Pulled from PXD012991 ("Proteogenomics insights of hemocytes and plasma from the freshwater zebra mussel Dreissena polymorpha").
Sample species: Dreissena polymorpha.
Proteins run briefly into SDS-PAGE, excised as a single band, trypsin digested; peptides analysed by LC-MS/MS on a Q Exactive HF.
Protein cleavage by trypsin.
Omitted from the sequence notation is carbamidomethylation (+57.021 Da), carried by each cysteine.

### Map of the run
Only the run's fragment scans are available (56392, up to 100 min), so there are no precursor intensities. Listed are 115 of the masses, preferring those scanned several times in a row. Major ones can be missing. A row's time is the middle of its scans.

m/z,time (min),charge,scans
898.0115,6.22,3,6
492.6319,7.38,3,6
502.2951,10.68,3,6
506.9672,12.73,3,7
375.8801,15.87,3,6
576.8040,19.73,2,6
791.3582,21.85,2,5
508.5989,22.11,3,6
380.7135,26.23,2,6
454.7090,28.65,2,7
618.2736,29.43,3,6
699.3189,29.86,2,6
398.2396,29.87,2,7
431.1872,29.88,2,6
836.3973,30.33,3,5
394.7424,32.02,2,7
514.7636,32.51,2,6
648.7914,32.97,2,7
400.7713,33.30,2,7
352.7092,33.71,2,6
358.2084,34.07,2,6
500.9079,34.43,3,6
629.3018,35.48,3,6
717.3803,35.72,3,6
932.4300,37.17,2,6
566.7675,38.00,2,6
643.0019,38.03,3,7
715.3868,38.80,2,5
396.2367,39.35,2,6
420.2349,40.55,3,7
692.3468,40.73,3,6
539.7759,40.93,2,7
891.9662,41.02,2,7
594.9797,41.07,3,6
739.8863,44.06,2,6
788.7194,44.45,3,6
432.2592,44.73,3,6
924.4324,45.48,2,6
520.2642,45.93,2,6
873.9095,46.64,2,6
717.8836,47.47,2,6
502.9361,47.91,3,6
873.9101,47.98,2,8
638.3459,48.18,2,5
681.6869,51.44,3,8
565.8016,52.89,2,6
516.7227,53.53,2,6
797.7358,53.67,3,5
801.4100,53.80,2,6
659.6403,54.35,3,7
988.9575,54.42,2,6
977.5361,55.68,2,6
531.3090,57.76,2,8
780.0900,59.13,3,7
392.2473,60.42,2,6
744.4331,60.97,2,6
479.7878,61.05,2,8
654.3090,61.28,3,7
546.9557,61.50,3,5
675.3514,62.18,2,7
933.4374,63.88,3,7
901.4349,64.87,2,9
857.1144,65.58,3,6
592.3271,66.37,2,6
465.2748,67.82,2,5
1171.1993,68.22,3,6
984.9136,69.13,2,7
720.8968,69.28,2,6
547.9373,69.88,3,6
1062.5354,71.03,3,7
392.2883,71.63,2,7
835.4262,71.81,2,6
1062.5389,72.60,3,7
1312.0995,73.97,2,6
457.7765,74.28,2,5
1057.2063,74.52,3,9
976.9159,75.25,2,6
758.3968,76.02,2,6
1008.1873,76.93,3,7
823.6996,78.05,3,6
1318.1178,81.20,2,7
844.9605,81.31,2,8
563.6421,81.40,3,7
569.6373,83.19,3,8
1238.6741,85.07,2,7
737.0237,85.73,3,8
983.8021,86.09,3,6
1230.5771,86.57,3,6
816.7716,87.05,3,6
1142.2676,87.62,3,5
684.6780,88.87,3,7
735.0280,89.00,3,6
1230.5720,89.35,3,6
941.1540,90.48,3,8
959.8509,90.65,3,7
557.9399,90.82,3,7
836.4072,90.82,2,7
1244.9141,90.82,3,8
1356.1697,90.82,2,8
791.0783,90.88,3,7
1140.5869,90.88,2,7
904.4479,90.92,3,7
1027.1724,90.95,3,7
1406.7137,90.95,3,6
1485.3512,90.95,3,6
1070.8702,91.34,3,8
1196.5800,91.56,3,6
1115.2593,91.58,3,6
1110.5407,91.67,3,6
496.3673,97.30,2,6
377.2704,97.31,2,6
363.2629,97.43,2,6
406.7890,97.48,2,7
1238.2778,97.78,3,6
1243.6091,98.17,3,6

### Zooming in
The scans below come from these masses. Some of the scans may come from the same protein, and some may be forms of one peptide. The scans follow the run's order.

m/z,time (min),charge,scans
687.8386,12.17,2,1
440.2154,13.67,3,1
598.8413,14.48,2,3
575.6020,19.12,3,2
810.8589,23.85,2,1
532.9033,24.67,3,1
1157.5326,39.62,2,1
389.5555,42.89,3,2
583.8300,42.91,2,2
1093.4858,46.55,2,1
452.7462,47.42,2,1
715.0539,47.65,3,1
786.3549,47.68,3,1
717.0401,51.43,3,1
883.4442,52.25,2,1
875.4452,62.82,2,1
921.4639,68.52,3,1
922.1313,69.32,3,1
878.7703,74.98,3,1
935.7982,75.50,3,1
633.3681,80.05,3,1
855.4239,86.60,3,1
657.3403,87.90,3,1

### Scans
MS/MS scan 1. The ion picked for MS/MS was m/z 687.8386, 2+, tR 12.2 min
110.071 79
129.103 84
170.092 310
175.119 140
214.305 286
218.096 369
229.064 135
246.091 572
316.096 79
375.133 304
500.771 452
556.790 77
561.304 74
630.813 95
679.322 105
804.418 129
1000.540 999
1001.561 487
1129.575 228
Assigned peaks: 175.119: y1 | 561.304: y4 | 804.418: y6 | 1000.540: y8 | 500.771: y8(2+) | 1129.575: y9 | 630.813: y10(2+) | 246.091: b2 | 375.133: b3 | 556.790: y9-17(2+) | 229.064: b2-17 | 218.096: a2 | 679.322: prec-17(2+)
Possible peptides:
- NMEPVDKEKER (almost certain)
Source protein: Septin-7 (DPMN_193082, A0A9D3Y618)

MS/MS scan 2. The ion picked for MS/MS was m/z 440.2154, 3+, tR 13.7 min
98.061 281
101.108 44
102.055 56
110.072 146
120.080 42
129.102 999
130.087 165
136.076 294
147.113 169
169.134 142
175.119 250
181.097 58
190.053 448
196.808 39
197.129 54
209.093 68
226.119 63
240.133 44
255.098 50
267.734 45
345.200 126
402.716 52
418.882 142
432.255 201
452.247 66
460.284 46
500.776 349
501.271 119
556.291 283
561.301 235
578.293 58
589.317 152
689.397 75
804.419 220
Relative to scan 1, this peptide measures about 56.04 Da lighter. The peaks in common include that scan's y1, y4, y6 and y8(2+). Shifted by that mass: scan 1's b2 to 190.053 (b1 here).
Assigned peaks: 175.119: y1 | 432.255: y3 | 561.301: y4 | 689.397: y5 | 345.200: y5(2+) | 804.419: y6 | 402.716: y6(2+) | 452.247: y7(2+) | 500.776: y8(2+) | 190.053: b1 | 556.291: y9-18(2+) | 255.098: b2-64 | 418.882: prec-64(3+) | 169.134: internal PV-28 | 197.129: internal PV | 101.108: imm K | 102.055: imm E
Possible peptides:
- [+42.0106]-M[+15.9949]EPVDKEKER (almost certain)
Source protein: Septin-7 (DPMN_193082, A0A9D3Y618)

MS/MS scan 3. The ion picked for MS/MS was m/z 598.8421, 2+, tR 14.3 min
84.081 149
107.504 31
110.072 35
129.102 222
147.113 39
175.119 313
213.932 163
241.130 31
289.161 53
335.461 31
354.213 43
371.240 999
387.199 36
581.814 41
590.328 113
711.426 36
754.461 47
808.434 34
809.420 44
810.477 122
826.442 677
Assigned peaks: 175.119: y1 | 371.240: y3 | 810.477: y7 | 387.199: b3 | 826.442: b7 | 354.213: y3-17 | 241.130: b2-17 | 808.434: b7-18 | 809.420: b7-17 | 590.328: prec-17(2+) | 84.081: imm K-17
Possible peptides:
- TREPVKDPVR (highly likely)
Source protein: Septin-7 (DPMN_193082, A0A9D3Y618)

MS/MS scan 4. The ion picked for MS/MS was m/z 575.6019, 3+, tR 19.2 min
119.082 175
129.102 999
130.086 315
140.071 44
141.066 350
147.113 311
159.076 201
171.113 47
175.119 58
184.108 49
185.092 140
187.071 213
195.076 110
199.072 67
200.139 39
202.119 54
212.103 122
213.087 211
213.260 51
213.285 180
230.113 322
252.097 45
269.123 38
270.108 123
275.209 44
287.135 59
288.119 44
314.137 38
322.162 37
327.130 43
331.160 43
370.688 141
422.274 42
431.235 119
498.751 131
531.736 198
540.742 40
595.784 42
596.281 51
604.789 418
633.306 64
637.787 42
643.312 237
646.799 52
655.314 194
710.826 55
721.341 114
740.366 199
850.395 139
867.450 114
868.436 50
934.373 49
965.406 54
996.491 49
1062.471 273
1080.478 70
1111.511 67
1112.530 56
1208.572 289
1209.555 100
Assigned peaks: 147.113: y1 | 275.209: y2 | 422.274: y3 | 867.450: y6 | 996.491: y7 | 498.751: y7(2+) | 1111.511: y8 | 1208.572: y9 | 604.789: y9(2+) | 655.314: y10(2+) | 187.071: b2 | 288.119: b3 | 129.102: y1-18 | 130.086: y1-17 | 595.784: y9-18(2+) | 596.281: y9-17(2+) | 646.799: y10-17(2+) | 710.826: y11-17(2+) | 270.108: b3-18 | 159.076: a2 | 314.137: internal TPD | 331.160: internal TQT
Possible peptides:
- ADTQTPDECREFKK (almost certain)
Source protein: Septin-7 (DPMN_193082, A0A9D3Y618)

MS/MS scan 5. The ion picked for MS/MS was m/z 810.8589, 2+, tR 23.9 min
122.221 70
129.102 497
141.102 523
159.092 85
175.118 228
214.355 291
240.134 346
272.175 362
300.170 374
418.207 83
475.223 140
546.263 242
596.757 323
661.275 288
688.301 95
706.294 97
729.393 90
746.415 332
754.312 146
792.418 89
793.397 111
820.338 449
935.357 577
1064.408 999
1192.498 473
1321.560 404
Assigned peaks: 175.118: y1 | 418.207: y4 | 475.223: y5 | 546.263: y6 | 706.294: y7 | 820.338: y8 | 935.357: y9 | 1064.408: y10 | 1192.498: y11 | 596.757: y11(2+) | 1321.560: y12 | 661.275: y12(2+) | 754.312: y13(2+) | 300.170: b2 | 272.175: a2 | 159.092: imm W
Possible peptides:
- LWEKEDNCAGGGER (almost certain)
Source protein: Uncharacterized protein (DPMN_018846, A0A9D4S6R4)

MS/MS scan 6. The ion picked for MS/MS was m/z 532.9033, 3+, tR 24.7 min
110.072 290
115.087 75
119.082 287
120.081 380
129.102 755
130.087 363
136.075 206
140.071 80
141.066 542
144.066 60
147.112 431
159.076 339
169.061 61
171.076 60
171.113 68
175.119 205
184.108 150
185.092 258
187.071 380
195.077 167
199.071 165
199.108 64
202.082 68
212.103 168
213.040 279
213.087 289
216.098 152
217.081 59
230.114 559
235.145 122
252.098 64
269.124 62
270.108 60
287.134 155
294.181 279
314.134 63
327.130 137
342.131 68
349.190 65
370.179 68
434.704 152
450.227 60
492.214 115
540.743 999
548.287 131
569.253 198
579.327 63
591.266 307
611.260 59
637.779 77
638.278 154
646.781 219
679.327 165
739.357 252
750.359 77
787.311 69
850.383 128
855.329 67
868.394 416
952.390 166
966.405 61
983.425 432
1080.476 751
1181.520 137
Compared with scan 4, the neutral mass is about 128.10 Da lighter. Recurring here: that scan's b2 and y1. Moved by the same mass, divided by the ion's charge: scan 4's y3 to 294.181 (y2 here), y6 to 739.357 (y5 here), y7 to 868.394 (y6 here), y7(2+) to 434.704 (y6(2+) here), y8 to 983.425 (y7 here).
Assigned peaks: 147.112: y1 | 294.181: y2 | 579.327: y4 | 739.357: y5 | 370.179: y5(2+) | 868.394: y6 | 434.704: y6(2+) | 983.425: y7 | 492.214: y7(2+) | 1080.476: y8 | 540.743: y8(2+) | 1181.520: y9 | 591.266: y9(2+) | 187.071: b2 | 129.102: y1-18 | 130.087: y1-17 | 850.383: y6-18 | 966.405: y7-17 | 646.781: y10-17(2+) | 169.061: b2-18 | 270.108: b3-18 | 159.076: a2 | 171.113: internal TP-28 | 185.092: internal PD-28 | 199.071: internal DT-18 | 199.108: internal TP | 212.103: internal TQ-18 | 213.087: internal PD | 217.081: internal DT | 230.114: internal TQ | 314.134: internal TPD | 342.131: internal PDE | 120.081: imm F
Possible peptides:
- ADTQTPDECREFK (almost certain)
Source protein: Septin-7 (DPMN_193082, A0A9D3Y618)

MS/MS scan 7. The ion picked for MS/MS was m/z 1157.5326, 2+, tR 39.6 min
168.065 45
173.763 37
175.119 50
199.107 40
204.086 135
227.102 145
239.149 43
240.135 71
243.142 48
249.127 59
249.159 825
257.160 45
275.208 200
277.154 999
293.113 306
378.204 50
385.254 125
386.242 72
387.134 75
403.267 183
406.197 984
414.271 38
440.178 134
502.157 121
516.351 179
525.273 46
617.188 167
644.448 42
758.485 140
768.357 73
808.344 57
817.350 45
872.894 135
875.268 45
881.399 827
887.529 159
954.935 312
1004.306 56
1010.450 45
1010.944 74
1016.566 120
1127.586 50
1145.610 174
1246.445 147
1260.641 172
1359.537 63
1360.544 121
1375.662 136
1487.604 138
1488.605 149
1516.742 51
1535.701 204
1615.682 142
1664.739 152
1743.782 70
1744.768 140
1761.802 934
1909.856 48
Assigned peaks: 275.208: y2 | 403.267: y3 | 516.351: y4 | 644.448: y5 | 758.485: y6 | 887.529: y7 | 1016.566: y8 | 1145.610: y9 | 1260.641: y10 | 1375.662: y11 | 1535.701: y12 | 768.357: y12(2+) | 1664.739: y13 | 1761.802: y14 | 881.399: y14(2+) | 954.935: y15(2+) | 277.154: b2 | 406.197: b3 | 385.254: y3-18 | 386.242: y3-17 | 1743.782: y14-18 | 1744.768: y14-17 | 872.894: y14-17(2+) | 1010.450: y16-18(2+) | 1010.944: y16-17(2+) | 249.159: a2 | 378.204: a3 | 199.107: internal PE-28 | 227.102: internal PE | 257.160: internal QK | 293.113: internal YE | 387.134: internal PEC | 440.178: internal YEF | 502.157: internal PECD | 617.188: internal PECDD
Possible peptides:
- IYEFPECDDEEENKIQKK (almost certain)
Source protein: Septin-7 (DPMN_193082, A0A9D3Y618)

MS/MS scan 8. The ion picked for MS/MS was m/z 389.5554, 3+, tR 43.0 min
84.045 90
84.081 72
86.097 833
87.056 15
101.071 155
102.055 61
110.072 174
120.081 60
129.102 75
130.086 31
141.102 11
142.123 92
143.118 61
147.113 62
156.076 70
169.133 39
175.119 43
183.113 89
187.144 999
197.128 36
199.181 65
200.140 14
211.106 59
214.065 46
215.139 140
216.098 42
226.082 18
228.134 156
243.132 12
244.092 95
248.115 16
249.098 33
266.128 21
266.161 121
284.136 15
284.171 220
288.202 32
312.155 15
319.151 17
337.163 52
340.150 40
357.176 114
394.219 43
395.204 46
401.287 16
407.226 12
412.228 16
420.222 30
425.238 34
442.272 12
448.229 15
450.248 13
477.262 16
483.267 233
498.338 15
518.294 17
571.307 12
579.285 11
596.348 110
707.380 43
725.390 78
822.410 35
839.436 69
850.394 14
Assigned peaks: 147.113: y1 | 284.171: y2 | 412.228: y3 | 483.267: y4 | 596.348: y5 | 725.390: y6 | 839.436: y7 | 420.222: y7(2+) | 215.139: b2 | 571.307: b5 | 129.102: y1-18 | 130.086: y1-17 | 266.161: y2-18 | 394.219: y3-18 | 395.204: y3-17 | 707.380: y6-18 | 822.410: y7-17 | 197.128: b2-18 | 425.238: b4-17 | 187.144: a2 | 200.140: internal LN-28 | 216.098: internal NE-28 | 226.082: internal NE-18 | 228.134: internal LN | 243.132: internal EI | 244.092: internal NE | 337.163: internal AQH | 357.176: internal LNE | 450.248: internal IAQH | 84.045: imm E-18 | 84.081: imm K-17 | 86.097: imm L/I | 87.056: imm N | 101.071: imm Q | 102.055: imm E | 110.072: imm H
Possible peptides:
- TILNEIAQHK (almost certain)
Source protein: Septin-7 (DPMN_193082, A0A9D3Y618)

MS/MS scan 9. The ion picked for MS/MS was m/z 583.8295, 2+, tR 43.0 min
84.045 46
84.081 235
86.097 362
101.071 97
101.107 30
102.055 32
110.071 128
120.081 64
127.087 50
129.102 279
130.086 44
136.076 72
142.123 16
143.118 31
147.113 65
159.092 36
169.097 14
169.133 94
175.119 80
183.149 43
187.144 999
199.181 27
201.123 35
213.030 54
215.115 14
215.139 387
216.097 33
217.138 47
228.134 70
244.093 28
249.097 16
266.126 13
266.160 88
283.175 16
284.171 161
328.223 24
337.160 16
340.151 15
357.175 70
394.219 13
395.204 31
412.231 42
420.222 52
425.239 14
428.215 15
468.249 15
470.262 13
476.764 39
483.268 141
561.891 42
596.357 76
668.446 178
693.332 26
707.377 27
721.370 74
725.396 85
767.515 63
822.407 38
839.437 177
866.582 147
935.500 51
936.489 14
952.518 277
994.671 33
Same neutral mass as scan 8, at another charge and at about the same time. The peaks in common include that scan's y1, y2, y3, y4, y5, y6, y7 and y7(2+).
Assigned peaks: 147.113: y1 | 284.171: y2 | 412.231: y3 | 483.268: y4 | 596.357: y5 | 725.396: y6 | 839.437: y7 | 420.222: y7(2+) | 952.518: y8 | 476.764: y8(2+) | 215.139: b2 | 328.223: b3 | 129.102: y1-18 | 130.086: y1-17 | 266.160: y2-18 | 394.219: y3-18 | 395.204: y3-17 | 707.377: y6-18 | 822.407: y7-17 | 935.500: y8-17 | 468.249: y8-17(2+) | 425.239: b4-17 | 187.144: a2 | 216.097: internal NE-28 | 228.134: internal LN | 244.093: internal NE | 266.126: internal QH | 337.160: internal AQH | 357.175: internal LNE | 428.215: internal NEIA | 470.262: internal ILNE | 84.045: imm E-18 | 84.081: imm K-17 | 86.097: imm L/I | 101.071: imm Q | 101.107: imm K | 102.055: imm E | 110.071: imm H
Possible peptides:
- TILNEIAQHK (almost certain)
Source protein: Septin-7 (DPMN_193082, A0A9D3Y618)

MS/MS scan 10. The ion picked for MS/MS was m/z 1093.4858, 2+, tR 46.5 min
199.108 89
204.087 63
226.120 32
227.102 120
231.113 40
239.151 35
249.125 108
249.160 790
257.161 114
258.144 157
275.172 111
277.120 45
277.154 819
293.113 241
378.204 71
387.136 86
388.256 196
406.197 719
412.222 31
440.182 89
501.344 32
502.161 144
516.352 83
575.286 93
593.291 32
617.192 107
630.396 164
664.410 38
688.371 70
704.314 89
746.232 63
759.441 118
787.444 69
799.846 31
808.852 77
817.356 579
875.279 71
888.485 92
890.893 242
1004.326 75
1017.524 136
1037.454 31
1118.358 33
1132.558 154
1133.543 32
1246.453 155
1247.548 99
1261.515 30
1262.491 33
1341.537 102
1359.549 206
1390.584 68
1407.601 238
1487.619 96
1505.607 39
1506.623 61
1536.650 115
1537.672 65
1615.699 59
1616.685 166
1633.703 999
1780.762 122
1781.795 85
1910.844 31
Compared with scan 7, the neutral mass is about 128.09 Da lighter. Shared peaks include that scan's b2 and b3. Shifted by that mass: that scan's y3 to 275.172 (y2 here), y4 to 388.256 (y3 here), y5 to 516.352 (y4 here), y6 to 630.396 (y5 here), y7 to 759.441 (y6 here).
Assigned peaks: 275.172: y2 | 388.256: y3 | 516.352: y4 | 630.396: y5 | 759.441: y6 | 888.485: y7 | 1017.524: y8 | 1132.558: y9 | 1407.601: y11 | 704.314: y11(2+) | 1536.650: y12 | 1633.703: y13 | 817.356: y13(2+) | 1780.762: y14 | 890.893: y14(2+) | 277.154: b2 | 406.197: b3 | 257.161: y2-18 | 258.144: y2-17 | 1390.584: y11-17 | 1615.699: y13-18 | 1616.685: y13-17 | 808.852: y13-17(2+) | 249.160: a2 | 378.204: a3 | 199.108: internal PE-28 | 227.102: internal PE | 249.125: internal EF-28 | 277.120: internal EF | 293.113: internal YE | 387.136: internal PEC | 440.182: internal YEF | 502.161: internal PECD | 617.192: internal PECDD | 746.232: internal PECDDE
Possible peptides:
- IYEFPECDDEEENKIQK (almost certain)
Source protein: Septin-7 (DPMN_193082, A0A9D3Y618)

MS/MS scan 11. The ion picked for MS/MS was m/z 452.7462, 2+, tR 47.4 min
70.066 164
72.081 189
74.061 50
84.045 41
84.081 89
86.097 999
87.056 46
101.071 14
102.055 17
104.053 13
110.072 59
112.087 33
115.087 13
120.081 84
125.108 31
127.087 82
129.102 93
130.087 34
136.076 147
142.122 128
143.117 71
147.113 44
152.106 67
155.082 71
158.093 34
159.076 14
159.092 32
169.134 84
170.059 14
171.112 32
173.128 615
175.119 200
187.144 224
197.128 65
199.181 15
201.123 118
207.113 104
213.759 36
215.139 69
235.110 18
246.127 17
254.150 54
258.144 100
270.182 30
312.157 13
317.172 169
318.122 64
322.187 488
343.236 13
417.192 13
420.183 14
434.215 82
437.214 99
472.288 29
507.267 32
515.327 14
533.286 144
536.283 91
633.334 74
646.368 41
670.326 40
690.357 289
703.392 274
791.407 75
Assigned peaks: 175.119: y1 | 322.187: y2 | 437.214: y3 | 536.283: y4 | 633.334: y5 | 317.172: y5(2+) | 690.357: y6 | 791.407: y7 | 215.139: b2 | 158.093: y1-17 | 420.183: y3-17 | 197.128: b2-18 | 254.150: b3-18 | 187.144: a2 | 127.087: internal GP-28 | 155.082: internal GP | 159.076: internal TG | 312.157: internal PVD | 70.066: imm P | 72.081: imm V | 74.061: imm T | 86.097: imm L/I | 112.087: imm R-17 | 120.081: imm F
Possible peptides:
- LTGPVDFR (almost certain)
Source protein: Neutral ceramidase (DPMN_035704, A0A9D4RM88)

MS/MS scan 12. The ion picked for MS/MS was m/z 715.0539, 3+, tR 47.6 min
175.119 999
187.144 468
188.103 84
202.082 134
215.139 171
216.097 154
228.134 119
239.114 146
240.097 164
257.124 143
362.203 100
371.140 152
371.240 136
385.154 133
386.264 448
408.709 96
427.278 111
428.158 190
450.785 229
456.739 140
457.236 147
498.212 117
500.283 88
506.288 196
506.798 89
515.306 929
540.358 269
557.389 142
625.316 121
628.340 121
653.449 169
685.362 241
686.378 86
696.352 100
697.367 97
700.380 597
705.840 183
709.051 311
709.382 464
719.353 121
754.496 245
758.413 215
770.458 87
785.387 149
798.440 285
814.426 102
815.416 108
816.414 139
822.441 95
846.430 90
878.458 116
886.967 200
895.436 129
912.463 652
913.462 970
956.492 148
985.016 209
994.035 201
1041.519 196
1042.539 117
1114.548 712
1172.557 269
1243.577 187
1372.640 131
Assigned peaks: none made
Possible peptides: unknown

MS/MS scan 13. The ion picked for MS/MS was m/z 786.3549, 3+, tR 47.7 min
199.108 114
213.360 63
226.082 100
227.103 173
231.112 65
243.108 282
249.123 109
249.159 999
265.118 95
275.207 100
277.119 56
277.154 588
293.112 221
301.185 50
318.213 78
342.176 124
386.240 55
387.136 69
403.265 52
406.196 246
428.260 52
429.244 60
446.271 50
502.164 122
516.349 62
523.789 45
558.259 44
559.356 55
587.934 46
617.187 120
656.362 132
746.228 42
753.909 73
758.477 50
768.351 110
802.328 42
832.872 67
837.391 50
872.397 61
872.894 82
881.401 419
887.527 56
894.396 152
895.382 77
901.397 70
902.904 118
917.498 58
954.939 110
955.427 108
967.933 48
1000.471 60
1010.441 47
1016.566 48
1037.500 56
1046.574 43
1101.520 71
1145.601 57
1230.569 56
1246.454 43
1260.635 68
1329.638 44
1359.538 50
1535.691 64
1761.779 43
Assigned peaks: none made
Possible peptides: unidentified

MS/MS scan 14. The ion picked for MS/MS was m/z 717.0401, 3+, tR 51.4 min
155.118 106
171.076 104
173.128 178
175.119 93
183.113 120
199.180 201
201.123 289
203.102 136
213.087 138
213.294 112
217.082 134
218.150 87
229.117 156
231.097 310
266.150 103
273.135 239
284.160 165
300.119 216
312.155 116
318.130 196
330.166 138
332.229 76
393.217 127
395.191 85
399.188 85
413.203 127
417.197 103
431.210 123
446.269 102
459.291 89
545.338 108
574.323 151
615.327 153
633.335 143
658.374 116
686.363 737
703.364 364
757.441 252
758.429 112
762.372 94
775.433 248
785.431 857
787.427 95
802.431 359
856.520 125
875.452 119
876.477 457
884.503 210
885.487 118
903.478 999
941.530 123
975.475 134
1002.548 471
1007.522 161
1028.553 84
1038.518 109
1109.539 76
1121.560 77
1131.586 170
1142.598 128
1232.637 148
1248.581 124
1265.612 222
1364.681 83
Assigned peaks: 332.229: y3 | 446.269: y4 | 545.338: y5 | 775.433: y7 | 876.477: y8 | 1007.522: y9 | 1121.560: y10 | 1265.612: y12 | 1364.681: y13 | 615.327: b5 | 686.363: b6 | 785.431: b7 | 393.217: b7(2+) | 884.503: b8 | 941.530: b9 | 1028.553: b10 | 1142.598: b11 | 1248.581: y12-17 | 757.441: a7 | 312.155: internal TEV-18 | 330.166: internal TEV | 431.210: internal TTEV
Possible peptides:
- DRVPFAVVGSNMTTEVNGKK (almost certain)
Source protein: Septin-7 (DPMN_193082, A0A9D3Y618)

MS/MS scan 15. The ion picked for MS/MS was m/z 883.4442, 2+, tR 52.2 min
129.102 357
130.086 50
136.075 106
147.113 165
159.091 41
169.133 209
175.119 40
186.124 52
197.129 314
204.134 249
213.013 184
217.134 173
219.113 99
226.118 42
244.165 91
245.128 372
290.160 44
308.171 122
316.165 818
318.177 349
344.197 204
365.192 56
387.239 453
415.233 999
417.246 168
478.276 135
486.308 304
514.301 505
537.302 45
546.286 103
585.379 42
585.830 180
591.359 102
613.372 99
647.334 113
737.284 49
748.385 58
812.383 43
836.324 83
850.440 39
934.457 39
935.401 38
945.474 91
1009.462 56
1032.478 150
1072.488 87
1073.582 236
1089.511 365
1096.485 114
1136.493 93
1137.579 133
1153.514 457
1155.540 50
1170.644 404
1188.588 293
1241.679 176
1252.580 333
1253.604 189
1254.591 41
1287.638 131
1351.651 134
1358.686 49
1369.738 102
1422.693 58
Assigned peaks: 147.113: y1 | 204.134: y2 | 318.177: y3 | 417.246: y4 | 546.286: y5 | 647.334: y6 | 748.385: y7 | 1009.462: y9 | 1096.485: y10 | 1153.514: y11 | 1252.580: y12 | 1351.651: y13 | 1422.693: y14 | 197.129: b2 | 344.197: b3 | 415.233: b4 | 514.301: b5 | 613.372: b6 | 129.102: y1-18 | 130.086: y1-17 | 186.124: y2-18 | 1089.511: y11-64 | 1136.493: y11-17 | 1188.588: y12-64 | 1358.686: y14-64 | 169.133: a2 | 387.239: a4 | 486.308: a5 | 585.379: a6 | 217.134: internal PF-28 | 219.113: internal FA | 245.128: internal PF | 316.165: internal PFA
Possible peptides:
- VPFAVVGSNM[+15.9949]TTEVNGK (almost certain)
Source protein: Septin-7 (DPMN_193082, A0A9D3Y618)

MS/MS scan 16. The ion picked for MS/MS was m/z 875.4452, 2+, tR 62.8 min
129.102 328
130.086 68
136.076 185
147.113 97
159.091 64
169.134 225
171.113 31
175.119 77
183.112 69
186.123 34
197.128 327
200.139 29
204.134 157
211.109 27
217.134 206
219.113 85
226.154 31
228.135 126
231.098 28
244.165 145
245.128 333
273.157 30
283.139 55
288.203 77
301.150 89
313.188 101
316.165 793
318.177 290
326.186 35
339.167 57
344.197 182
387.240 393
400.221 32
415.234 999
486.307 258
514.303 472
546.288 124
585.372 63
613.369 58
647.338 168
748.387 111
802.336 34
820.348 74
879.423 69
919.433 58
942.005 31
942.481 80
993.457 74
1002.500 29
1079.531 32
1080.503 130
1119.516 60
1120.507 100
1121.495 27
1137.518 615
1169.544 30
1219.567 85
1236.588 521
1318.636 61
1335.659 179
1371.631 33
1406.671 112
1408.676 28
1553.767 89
Against scan 15, this peptide measures about 16.00 Da lighter. Recurring here: scan 15's b5, b6, y1, y2, y3, y5, y6 and y7. Moved by the same mass: that scan's y9 to 993.457, y10 to 1080.503, y11 to 1137.518, y12 to 1236.588, y13 to 1335.659.
Assigned peaks: 147.113: y1 | 204.134: y2 | 318.177: y3 | 546.288: y5 | 647.338: y6 | 748.387: y7 | 879.423: y8 | 993.457: y9 | 1080.503: y10 | 1137.518: y11 | 1236.588: y12 | 1335.659: y13 | 1553.767: y15 | 197.128: b2 | 344.197: b3 | 415.234: b4 | 514.303: b5 | 613.369: b6 | 1002.500: b10 | 129.102: y1-18 | 130.086: y1-17 | 186.123: y2-18 | 301.150: y3-17 | 400.221: y4-17 | 1119.516: y11-18 | 1219.567: y12-17 | 1318.636: y13-17 | 326.186: b3-18 | 169.134: a2 | 387.240: a4 | 486.307: a5 | 585.372: a6 | 171.113: internal AV | 217.134: internal PF-28 | 219.113: internal FA | 231.098: internal TE | 245.128: internal PF | 316.165: internal PFA
Possible peptides:
- VPFAVVGSNMTTEVNGK (almost certain)
Source protein: Septin-7 (DPMN_193082, A0A9D3Y618)

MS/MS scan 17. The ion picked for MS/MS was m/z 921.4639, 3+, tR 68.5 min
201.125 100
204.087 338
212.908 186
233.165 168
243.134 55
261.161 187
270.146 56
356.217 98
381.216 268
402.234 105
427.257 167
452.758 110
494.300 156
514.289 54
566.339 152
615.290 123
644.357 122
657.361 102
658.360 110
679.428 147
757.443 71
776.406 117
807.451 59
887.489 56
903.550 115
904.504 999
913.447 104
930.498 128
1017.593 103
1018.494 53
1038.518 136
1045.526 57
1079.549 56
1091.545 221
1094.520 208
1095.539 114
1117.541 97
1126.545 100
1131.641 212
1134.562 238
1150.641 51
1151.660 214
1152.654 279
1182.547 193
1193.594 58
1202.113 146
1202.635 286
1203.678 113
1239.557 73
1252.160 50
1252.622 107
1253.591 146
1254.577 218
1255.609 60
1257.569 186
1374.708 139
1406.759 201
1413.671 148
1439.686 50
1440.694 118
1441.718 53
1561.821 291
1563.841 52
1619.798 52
Assigned peaks: 807.451: y6 | 904.504: y7 | 452.758: y7(2+) | 1017.593: y8 | 1131.641: y9 | 1406.759: y12 | 1094.520: b10 | 1257.569: b11 | 1413.671: b13 | 887.489: y7-17 | 1239.557: b11-18
Possible peptides:
- YGDTTKELEGYVGFANLPNQVYRK (highly likely)
Source protein: Septin-7 (DPMN_193082, A0A9D3Y618)

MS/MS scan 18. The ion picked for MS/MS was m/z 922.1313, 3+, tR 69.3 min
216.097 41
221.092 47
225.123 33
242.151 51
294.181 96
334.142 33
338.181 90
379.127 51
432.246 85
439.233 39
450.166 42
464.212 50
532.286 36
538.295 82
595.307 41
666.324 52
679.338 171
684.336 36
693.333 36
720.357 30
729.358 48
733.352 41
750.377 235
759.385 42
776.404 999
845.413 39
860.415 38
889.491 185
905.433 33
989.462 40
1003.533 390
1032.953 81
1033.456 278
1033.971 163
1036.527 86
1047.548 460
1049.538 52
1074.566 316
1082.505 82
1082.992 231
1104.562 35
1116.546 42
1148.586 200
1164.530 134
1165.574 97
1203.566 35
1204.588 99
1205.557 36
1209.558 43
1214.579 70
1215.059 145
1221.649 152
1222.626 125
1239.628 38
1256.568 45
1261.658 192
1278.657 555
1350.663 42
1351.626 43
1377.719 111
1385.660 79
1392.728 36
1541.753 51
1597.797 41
Assigned peaks: 338.181: y2 | 776.404: y6 | 889.491: y7 | 1003.533: y8 | 1074.566: y9 | 1221.649: y10 | 1278.657: y11 | 1377.719: y12 | 1597.797: y14 | 464.212: b4 | 1036.527: b9 | 1165.574: b10 | 1385.660: b12 | 693.333: b12(2+) | 1541.753: b14 | 759.385: y6-17 | 905.433: b8-18 | 1204.588: b11-18 | 1205.557: b11-17 | 684.336: b12-18(2+) | 221.092: internal YG
Possible peptides:
- KYGDTTKELEGYVGFANLPNQVYR isolated at M+2 (highly likely)
Source protein: Septin-7 (DPMN_193082, A0A9D3Y618)

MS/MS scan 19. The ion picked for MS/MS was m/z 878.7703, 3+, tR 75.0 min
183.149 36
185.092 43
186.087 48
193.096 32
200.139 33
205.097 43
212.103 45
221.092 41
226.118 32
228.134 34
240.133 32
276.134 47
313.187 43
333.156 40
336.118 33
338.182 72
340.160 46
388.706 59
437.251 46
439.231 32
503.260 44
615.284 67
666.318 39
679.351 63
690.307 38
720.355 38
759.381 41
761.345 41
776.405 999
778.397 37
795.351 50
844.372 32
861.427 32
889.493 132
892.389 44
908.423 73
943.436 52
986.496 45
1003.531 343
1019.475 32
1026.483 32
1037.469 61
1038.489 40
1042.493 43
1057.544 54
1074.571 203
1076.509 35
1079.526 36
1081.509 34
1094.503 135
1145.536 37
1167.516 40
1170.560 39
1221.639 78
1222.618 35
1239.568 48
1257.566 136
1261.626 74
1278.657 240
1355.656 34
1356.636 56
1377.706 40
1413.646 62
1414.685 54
Against scan 17, the neutral mass is about 128.08 Da lighter. Recurring here: scan 17's b10, b11 and b13. Shifted by that mass: that scan's y8 to 889.493 (y7 here), y12 to 1278.657 (y11 here).
Assigned peaks: 338.182: y2 | 437.251: y3 | 679.351: y5 | 776.405: y6 | 388.706: y6(2+) | 889.493: y7 | 1003.531: y8 | 1074.571: y9 | 1221.639: y10 | 1278.657: y11 | 1377.706: y12 | 221.092: b2 | 336.118: b3 | 666.318: b6 | 795.351: b7 | 908.423: b8 | 1037.469: b9 | 1094.503: b10 | 1257.566: b11 | 1356.636: b12 | 1413.646: b13 | 759.381: y6-17 | 986.496: y8-17 | 1057.544: y9-17 | 1261.626: y11-17 | 1019.475: b9-18 | 1239.568: b11-18 | 1026.483: b19-18(2+) | 193.096: a2 | 186.087: internal AN | 200.139: internal NL-28 | 205.097: internal GF | 212.103: internal PN | 228.134: internal NL | 276.134: internal GFA | 333.156: internal FAN | 340.160: internal PNQ | 439.231: internal NLPN
Possible peptides:
- YGDTTKELEGYVGFANLPNQVYR (almost certain)
Source protein: Septin-7 (DPMN_193082, A0A9D3Y618)

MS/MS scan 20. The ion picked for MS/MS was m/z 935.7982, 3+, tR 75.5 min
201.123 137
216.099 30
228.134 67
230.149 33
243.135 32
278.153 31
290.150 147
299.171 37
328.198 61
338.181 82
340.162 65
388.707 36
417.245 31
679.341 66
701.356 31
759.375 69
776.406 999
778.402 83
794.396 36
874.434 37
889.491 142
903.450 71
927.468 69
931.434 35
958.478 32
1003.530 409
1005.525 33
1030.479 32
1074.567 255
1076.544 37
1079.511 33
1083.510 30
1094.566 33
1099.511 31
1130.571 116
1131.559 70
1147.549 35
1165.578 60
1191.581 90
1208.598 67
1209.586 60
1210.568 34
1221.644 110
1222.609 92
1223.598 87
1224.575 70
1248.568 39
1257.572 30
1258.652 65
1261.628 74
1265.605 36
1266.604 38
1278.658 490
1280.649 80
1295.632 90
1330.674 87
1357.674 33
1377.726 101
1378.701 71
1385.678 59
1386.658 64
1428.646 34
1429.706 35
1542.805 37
Assigned peaks: 338.181: y2 | 679.341: y5 | 776.406: y6 | 388.707: y6(2+) | 889.491: y7 | 1003.530: y8 | 1074.567: y9 | 1221.644: y10 | 1278.658: y11 | 1377.726: y12 | 1208.598: b10 | 1265.605: b11 | 1428.646: b12 | 759.375: y6-17 | 1261.628: y11-17 | 1248.568: b11-17 | 228.134: internal NL | 243.135: internal EL | 299.171: internal ANL | 340.162: internal PNQ | 1266.604: b11 13C
Possible peptides:
- KYGDTTK[+43.0058]ELEGYVGFANLPNQVYR (less likely)
- K[+43.0058]YGDTTKELEGYVGFANLPNQVYR (less likely)
The doubt is over which residue is modified.
Source protein: Septin-7 (DPMN_193082, A0A9D3Y618), if the peptide is right

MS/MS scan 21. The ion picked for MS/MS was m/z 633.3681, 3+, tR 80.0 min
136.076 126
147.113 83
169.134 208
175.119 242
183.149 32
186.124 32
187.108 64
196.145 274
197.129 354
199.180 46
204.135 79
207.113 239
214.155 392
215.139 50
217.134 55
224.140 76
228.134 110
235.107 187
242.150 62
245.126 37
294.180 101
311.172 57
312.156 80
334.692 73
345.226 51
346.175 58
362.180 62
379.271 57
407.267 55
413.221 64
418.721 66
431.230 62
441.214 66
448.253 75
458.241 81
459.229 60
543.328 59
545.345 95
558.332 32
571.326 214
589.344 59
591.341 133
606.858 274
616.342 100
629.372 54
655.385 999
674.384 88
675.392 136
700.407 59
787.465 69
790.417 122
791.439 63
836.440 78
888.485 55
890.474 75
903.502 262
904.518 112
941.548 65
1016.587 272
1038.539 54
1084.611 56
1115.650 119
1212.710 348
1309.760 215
Assigned peaks: 147.113: y1 | 204.135: y2 | 448.253: y4 | 675.392: y6 | 790.417: y7 | 903.502: y8 | 1016.587: y9 | 1115.650: y10 | 558.332: y10(2+) | 1212.710: y11 | 606.858: y11(2+) | 1309.760: y12 | 655.385: y12(2+) | 242.150: b2 | 186.124: y2-18 | 187.108: y2-17 | 431.230: y4-17 | 224.140: b2-18 | 311.172: b3-18 | 312.156: b3-17 | 458.241: b4-18 | 571.326: b5-18 | 214.155: a2 | 169.134: internal PV-28 | 197.129: internal PV | 207.113: internal SF-28 | 217.134: internal PF-28 | 235.107: internal SF | 245.126: internal PF | 294.180: internal PPV | 407.267: internal LPPV
Possible peptides:
- QISFLPPVILDRAPFGK (almost certain)
Source protein: Neutral ceramidase (DPMN_035704, A0A9D4RM88)

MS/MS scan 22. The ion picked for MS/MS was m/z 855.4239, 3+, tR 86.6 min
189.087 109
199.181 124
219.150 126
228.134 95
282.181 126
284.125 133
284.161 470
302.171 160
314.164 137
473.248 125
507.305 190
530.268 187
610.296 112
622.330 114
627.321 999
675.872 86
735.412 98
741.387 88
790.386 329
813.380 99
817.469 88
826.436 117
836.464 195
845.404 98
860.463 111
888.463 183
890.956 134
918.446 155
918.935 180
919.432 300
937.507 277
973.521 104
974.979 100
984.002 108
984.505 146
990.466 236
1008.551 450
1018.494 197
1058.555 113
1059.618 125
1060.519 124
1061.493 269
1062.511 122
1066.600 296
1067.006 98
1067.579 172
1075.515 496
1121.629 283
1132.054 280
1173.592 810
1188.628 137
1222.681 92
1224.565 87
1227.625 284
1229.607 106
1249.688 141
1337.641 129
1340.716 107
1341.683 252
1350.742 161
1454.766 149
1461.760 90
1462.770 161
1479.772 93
Assigned peaks: 473.248: y4 | 530.268: y5 | 627.321: y6 | 314.164: y6(2+) | 790.386: y7 | 919.432: y8 | 990.466: y9 | 1061.493: y10 | 1224.565: y11 | 1337.641: y12 | 974.979: y17(2+) | 1018.494: y18(2+) | 1075.515: y19(2+) | 1132.054: y20(2+) | 189.087: b2 | 302.171: b3 | 1227.625: b11 | 1340.716: b12 | 610.296: y6-17 | 1067.006: y19-17(2+) | 284.161: b3-18 | 228.134: internal IN
Possible peptides:
- STLINSLFLTDLYAAEYPGPSNR with a sodium ion in place of a proton (+21.982 Da) (unlocalised) (highly likely)
Source protein: Septin-7 (DPMN_193082, A0A9D3Y618)

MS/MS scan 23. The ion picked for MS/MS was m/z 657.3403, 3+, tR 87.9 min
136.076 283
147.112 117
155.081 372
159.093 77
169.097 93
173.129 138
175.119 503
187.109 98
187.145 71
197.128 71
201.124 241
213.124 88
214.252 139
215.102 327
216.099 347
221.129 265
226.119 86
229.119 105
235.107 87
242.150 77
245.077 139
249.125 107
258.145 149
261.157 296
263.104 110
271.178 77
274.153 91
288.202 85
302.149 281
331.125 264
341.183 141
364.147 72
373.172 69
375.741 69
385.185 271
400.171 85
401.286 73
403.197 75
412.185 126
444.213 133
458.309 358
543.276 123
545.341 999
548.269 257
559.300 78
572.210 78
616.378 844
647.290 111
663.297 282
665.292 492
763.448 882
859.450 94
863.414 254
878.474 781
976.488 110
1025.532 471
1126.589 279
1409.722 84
Assigned peaks: 175.119: y1 | 288.202: y2 | 401.286: y3 | 458.309: y4 | 545.341: y5 | 616.378: y6 | 763.448: y7 | 878.474: y8 | 1025.532: y9 | 1126.589: y10 | 215.102: b2 | 543.276: b5 | 271.178: y2-17 | 1409.722: y13-18 | 412.185: b4-18 | 187.109: a2 | 155.081: internal PG | 216.099: internal SQ | 221.129: internal FT-28 | 235.107: internal FD-28 | 242.150: internal QL | 249.125: internal FT | 258.145: internal SGL | 263.104: internal FD | 302.149: internal PGF | 331.125: internal DSQ | 364.147: internal TFD | 403.197: internal PGFT | 665.292: internal PGFTFD
Possible peptides:
- VDSQLPGFTFDFASGLLR (almost certain)
Source protein: Programmed cell death protein 10 dimerisation domain-containing protein (DPMN_132282, A0A9D4FRA2)

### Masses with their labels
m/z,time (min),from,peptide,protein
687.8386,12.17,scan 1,NMEPVDKEKER,Septin-7 (A0A9D3Y618)
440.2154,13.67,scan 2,[+42.0106]-M[+15.9949]EPVDKEKER,Septin-7 (A0A9D3Y618)
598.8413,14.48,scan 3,TREPVKDPVR,Septin-7 (A0A9D3Y618)
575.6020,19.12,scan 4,ADTQTPDECREFKK,Septin-7 (A0A9D3Y618)
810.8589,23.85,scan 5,LWEKEDNCAGGGER,Uncharacterized protein (A0A9D4S6R4)
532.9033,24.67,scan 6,ADTQTPDECREFK,Septin-7 (A0A9D3Y618)
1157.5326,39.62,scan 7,IYEFPECDDEEENKIQKK,Septin-7 (A0A9D3Y618)
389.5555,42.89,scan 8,TILNEIAQHK,Septin-7 (A0A9D3Y618)
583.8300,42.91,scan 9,TILNEIAQHK,Septin-7 (A0A9D3Y618)
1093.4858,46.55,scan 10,IYEFPECDDEEENKIQK,Septin-7 (A0A9D3Y618)
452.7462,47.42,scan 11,LTGPVDFR,Neutral ceramidase (A0A9D4RM88)
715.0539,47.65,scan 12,unlabelled,-
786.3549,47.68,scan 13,unlabelled,-
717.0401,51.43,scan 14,DRVPFAVVGSNMTTEVNGKK,Septin-7 (A0A9D3Y618)
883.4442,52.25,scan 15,VPFAVVGSNM[+15.9949]TTEVNGK,Septin-7 (A0A9D3Y618)
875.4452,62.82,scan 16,VPFAVVGSNMTTEVNGK,Septin-7 (A0A9D3Y618)
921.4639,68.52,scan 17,YGDTTKELEGYVGFANLPNQVYRK,Septin-7 (A0A9D3Y618)
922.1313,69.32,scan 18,KYGDTTKELEGYVGFANLPNQVYR isolated at M+2,Septin-7 (A0A9D3Y618)
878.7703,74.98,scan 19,YGDTTKELEGYVGFANLPNQVYR,Septin-7 (A0A9D3Y618)
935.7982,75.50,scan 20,KYGDTTK[+43.0058]ELEGYVGFANLPNQVYR (only a guess),"Septin-7 (A0A9D3Y618), if the peptide is right"
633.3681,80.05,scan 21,QISFLPPVILDRAPFGK,Neutral ceramidase (A0A9D4RM88)
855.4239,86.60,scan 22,STLINSLFLTDLYAAEYPGPSNR with a sodium ion in place of a proton (+21.982 Da); the site is not settled,Septin-7 (A0A9D3Y618)
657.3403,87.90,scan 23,VDSQLPGFTFDFASGLLR,Programmed cell death protein 10 dimerisation domain-containing protein (A0A9D4FRA2)

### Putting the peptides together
- Scans 1, 2, 3, 4, 6, 7, 8, 9, 10, 14, 15, 16, 17, 18, 19 and 22: 14 peptides of Septin-7 (DPMN_193082, A0A9D3Y618). These scans cover residues 58-78, 81-105, 126-148, 258-281, 284-301 and 304-323 of its 495 residues. Scan 20 may belong here too.
- Scans 11 and 21: 2 peptides of Neutral ceramidase (DPMN_035704, A0A9D4RM88). These scans cover residues 343-350 and 556-572 of its 745 residues.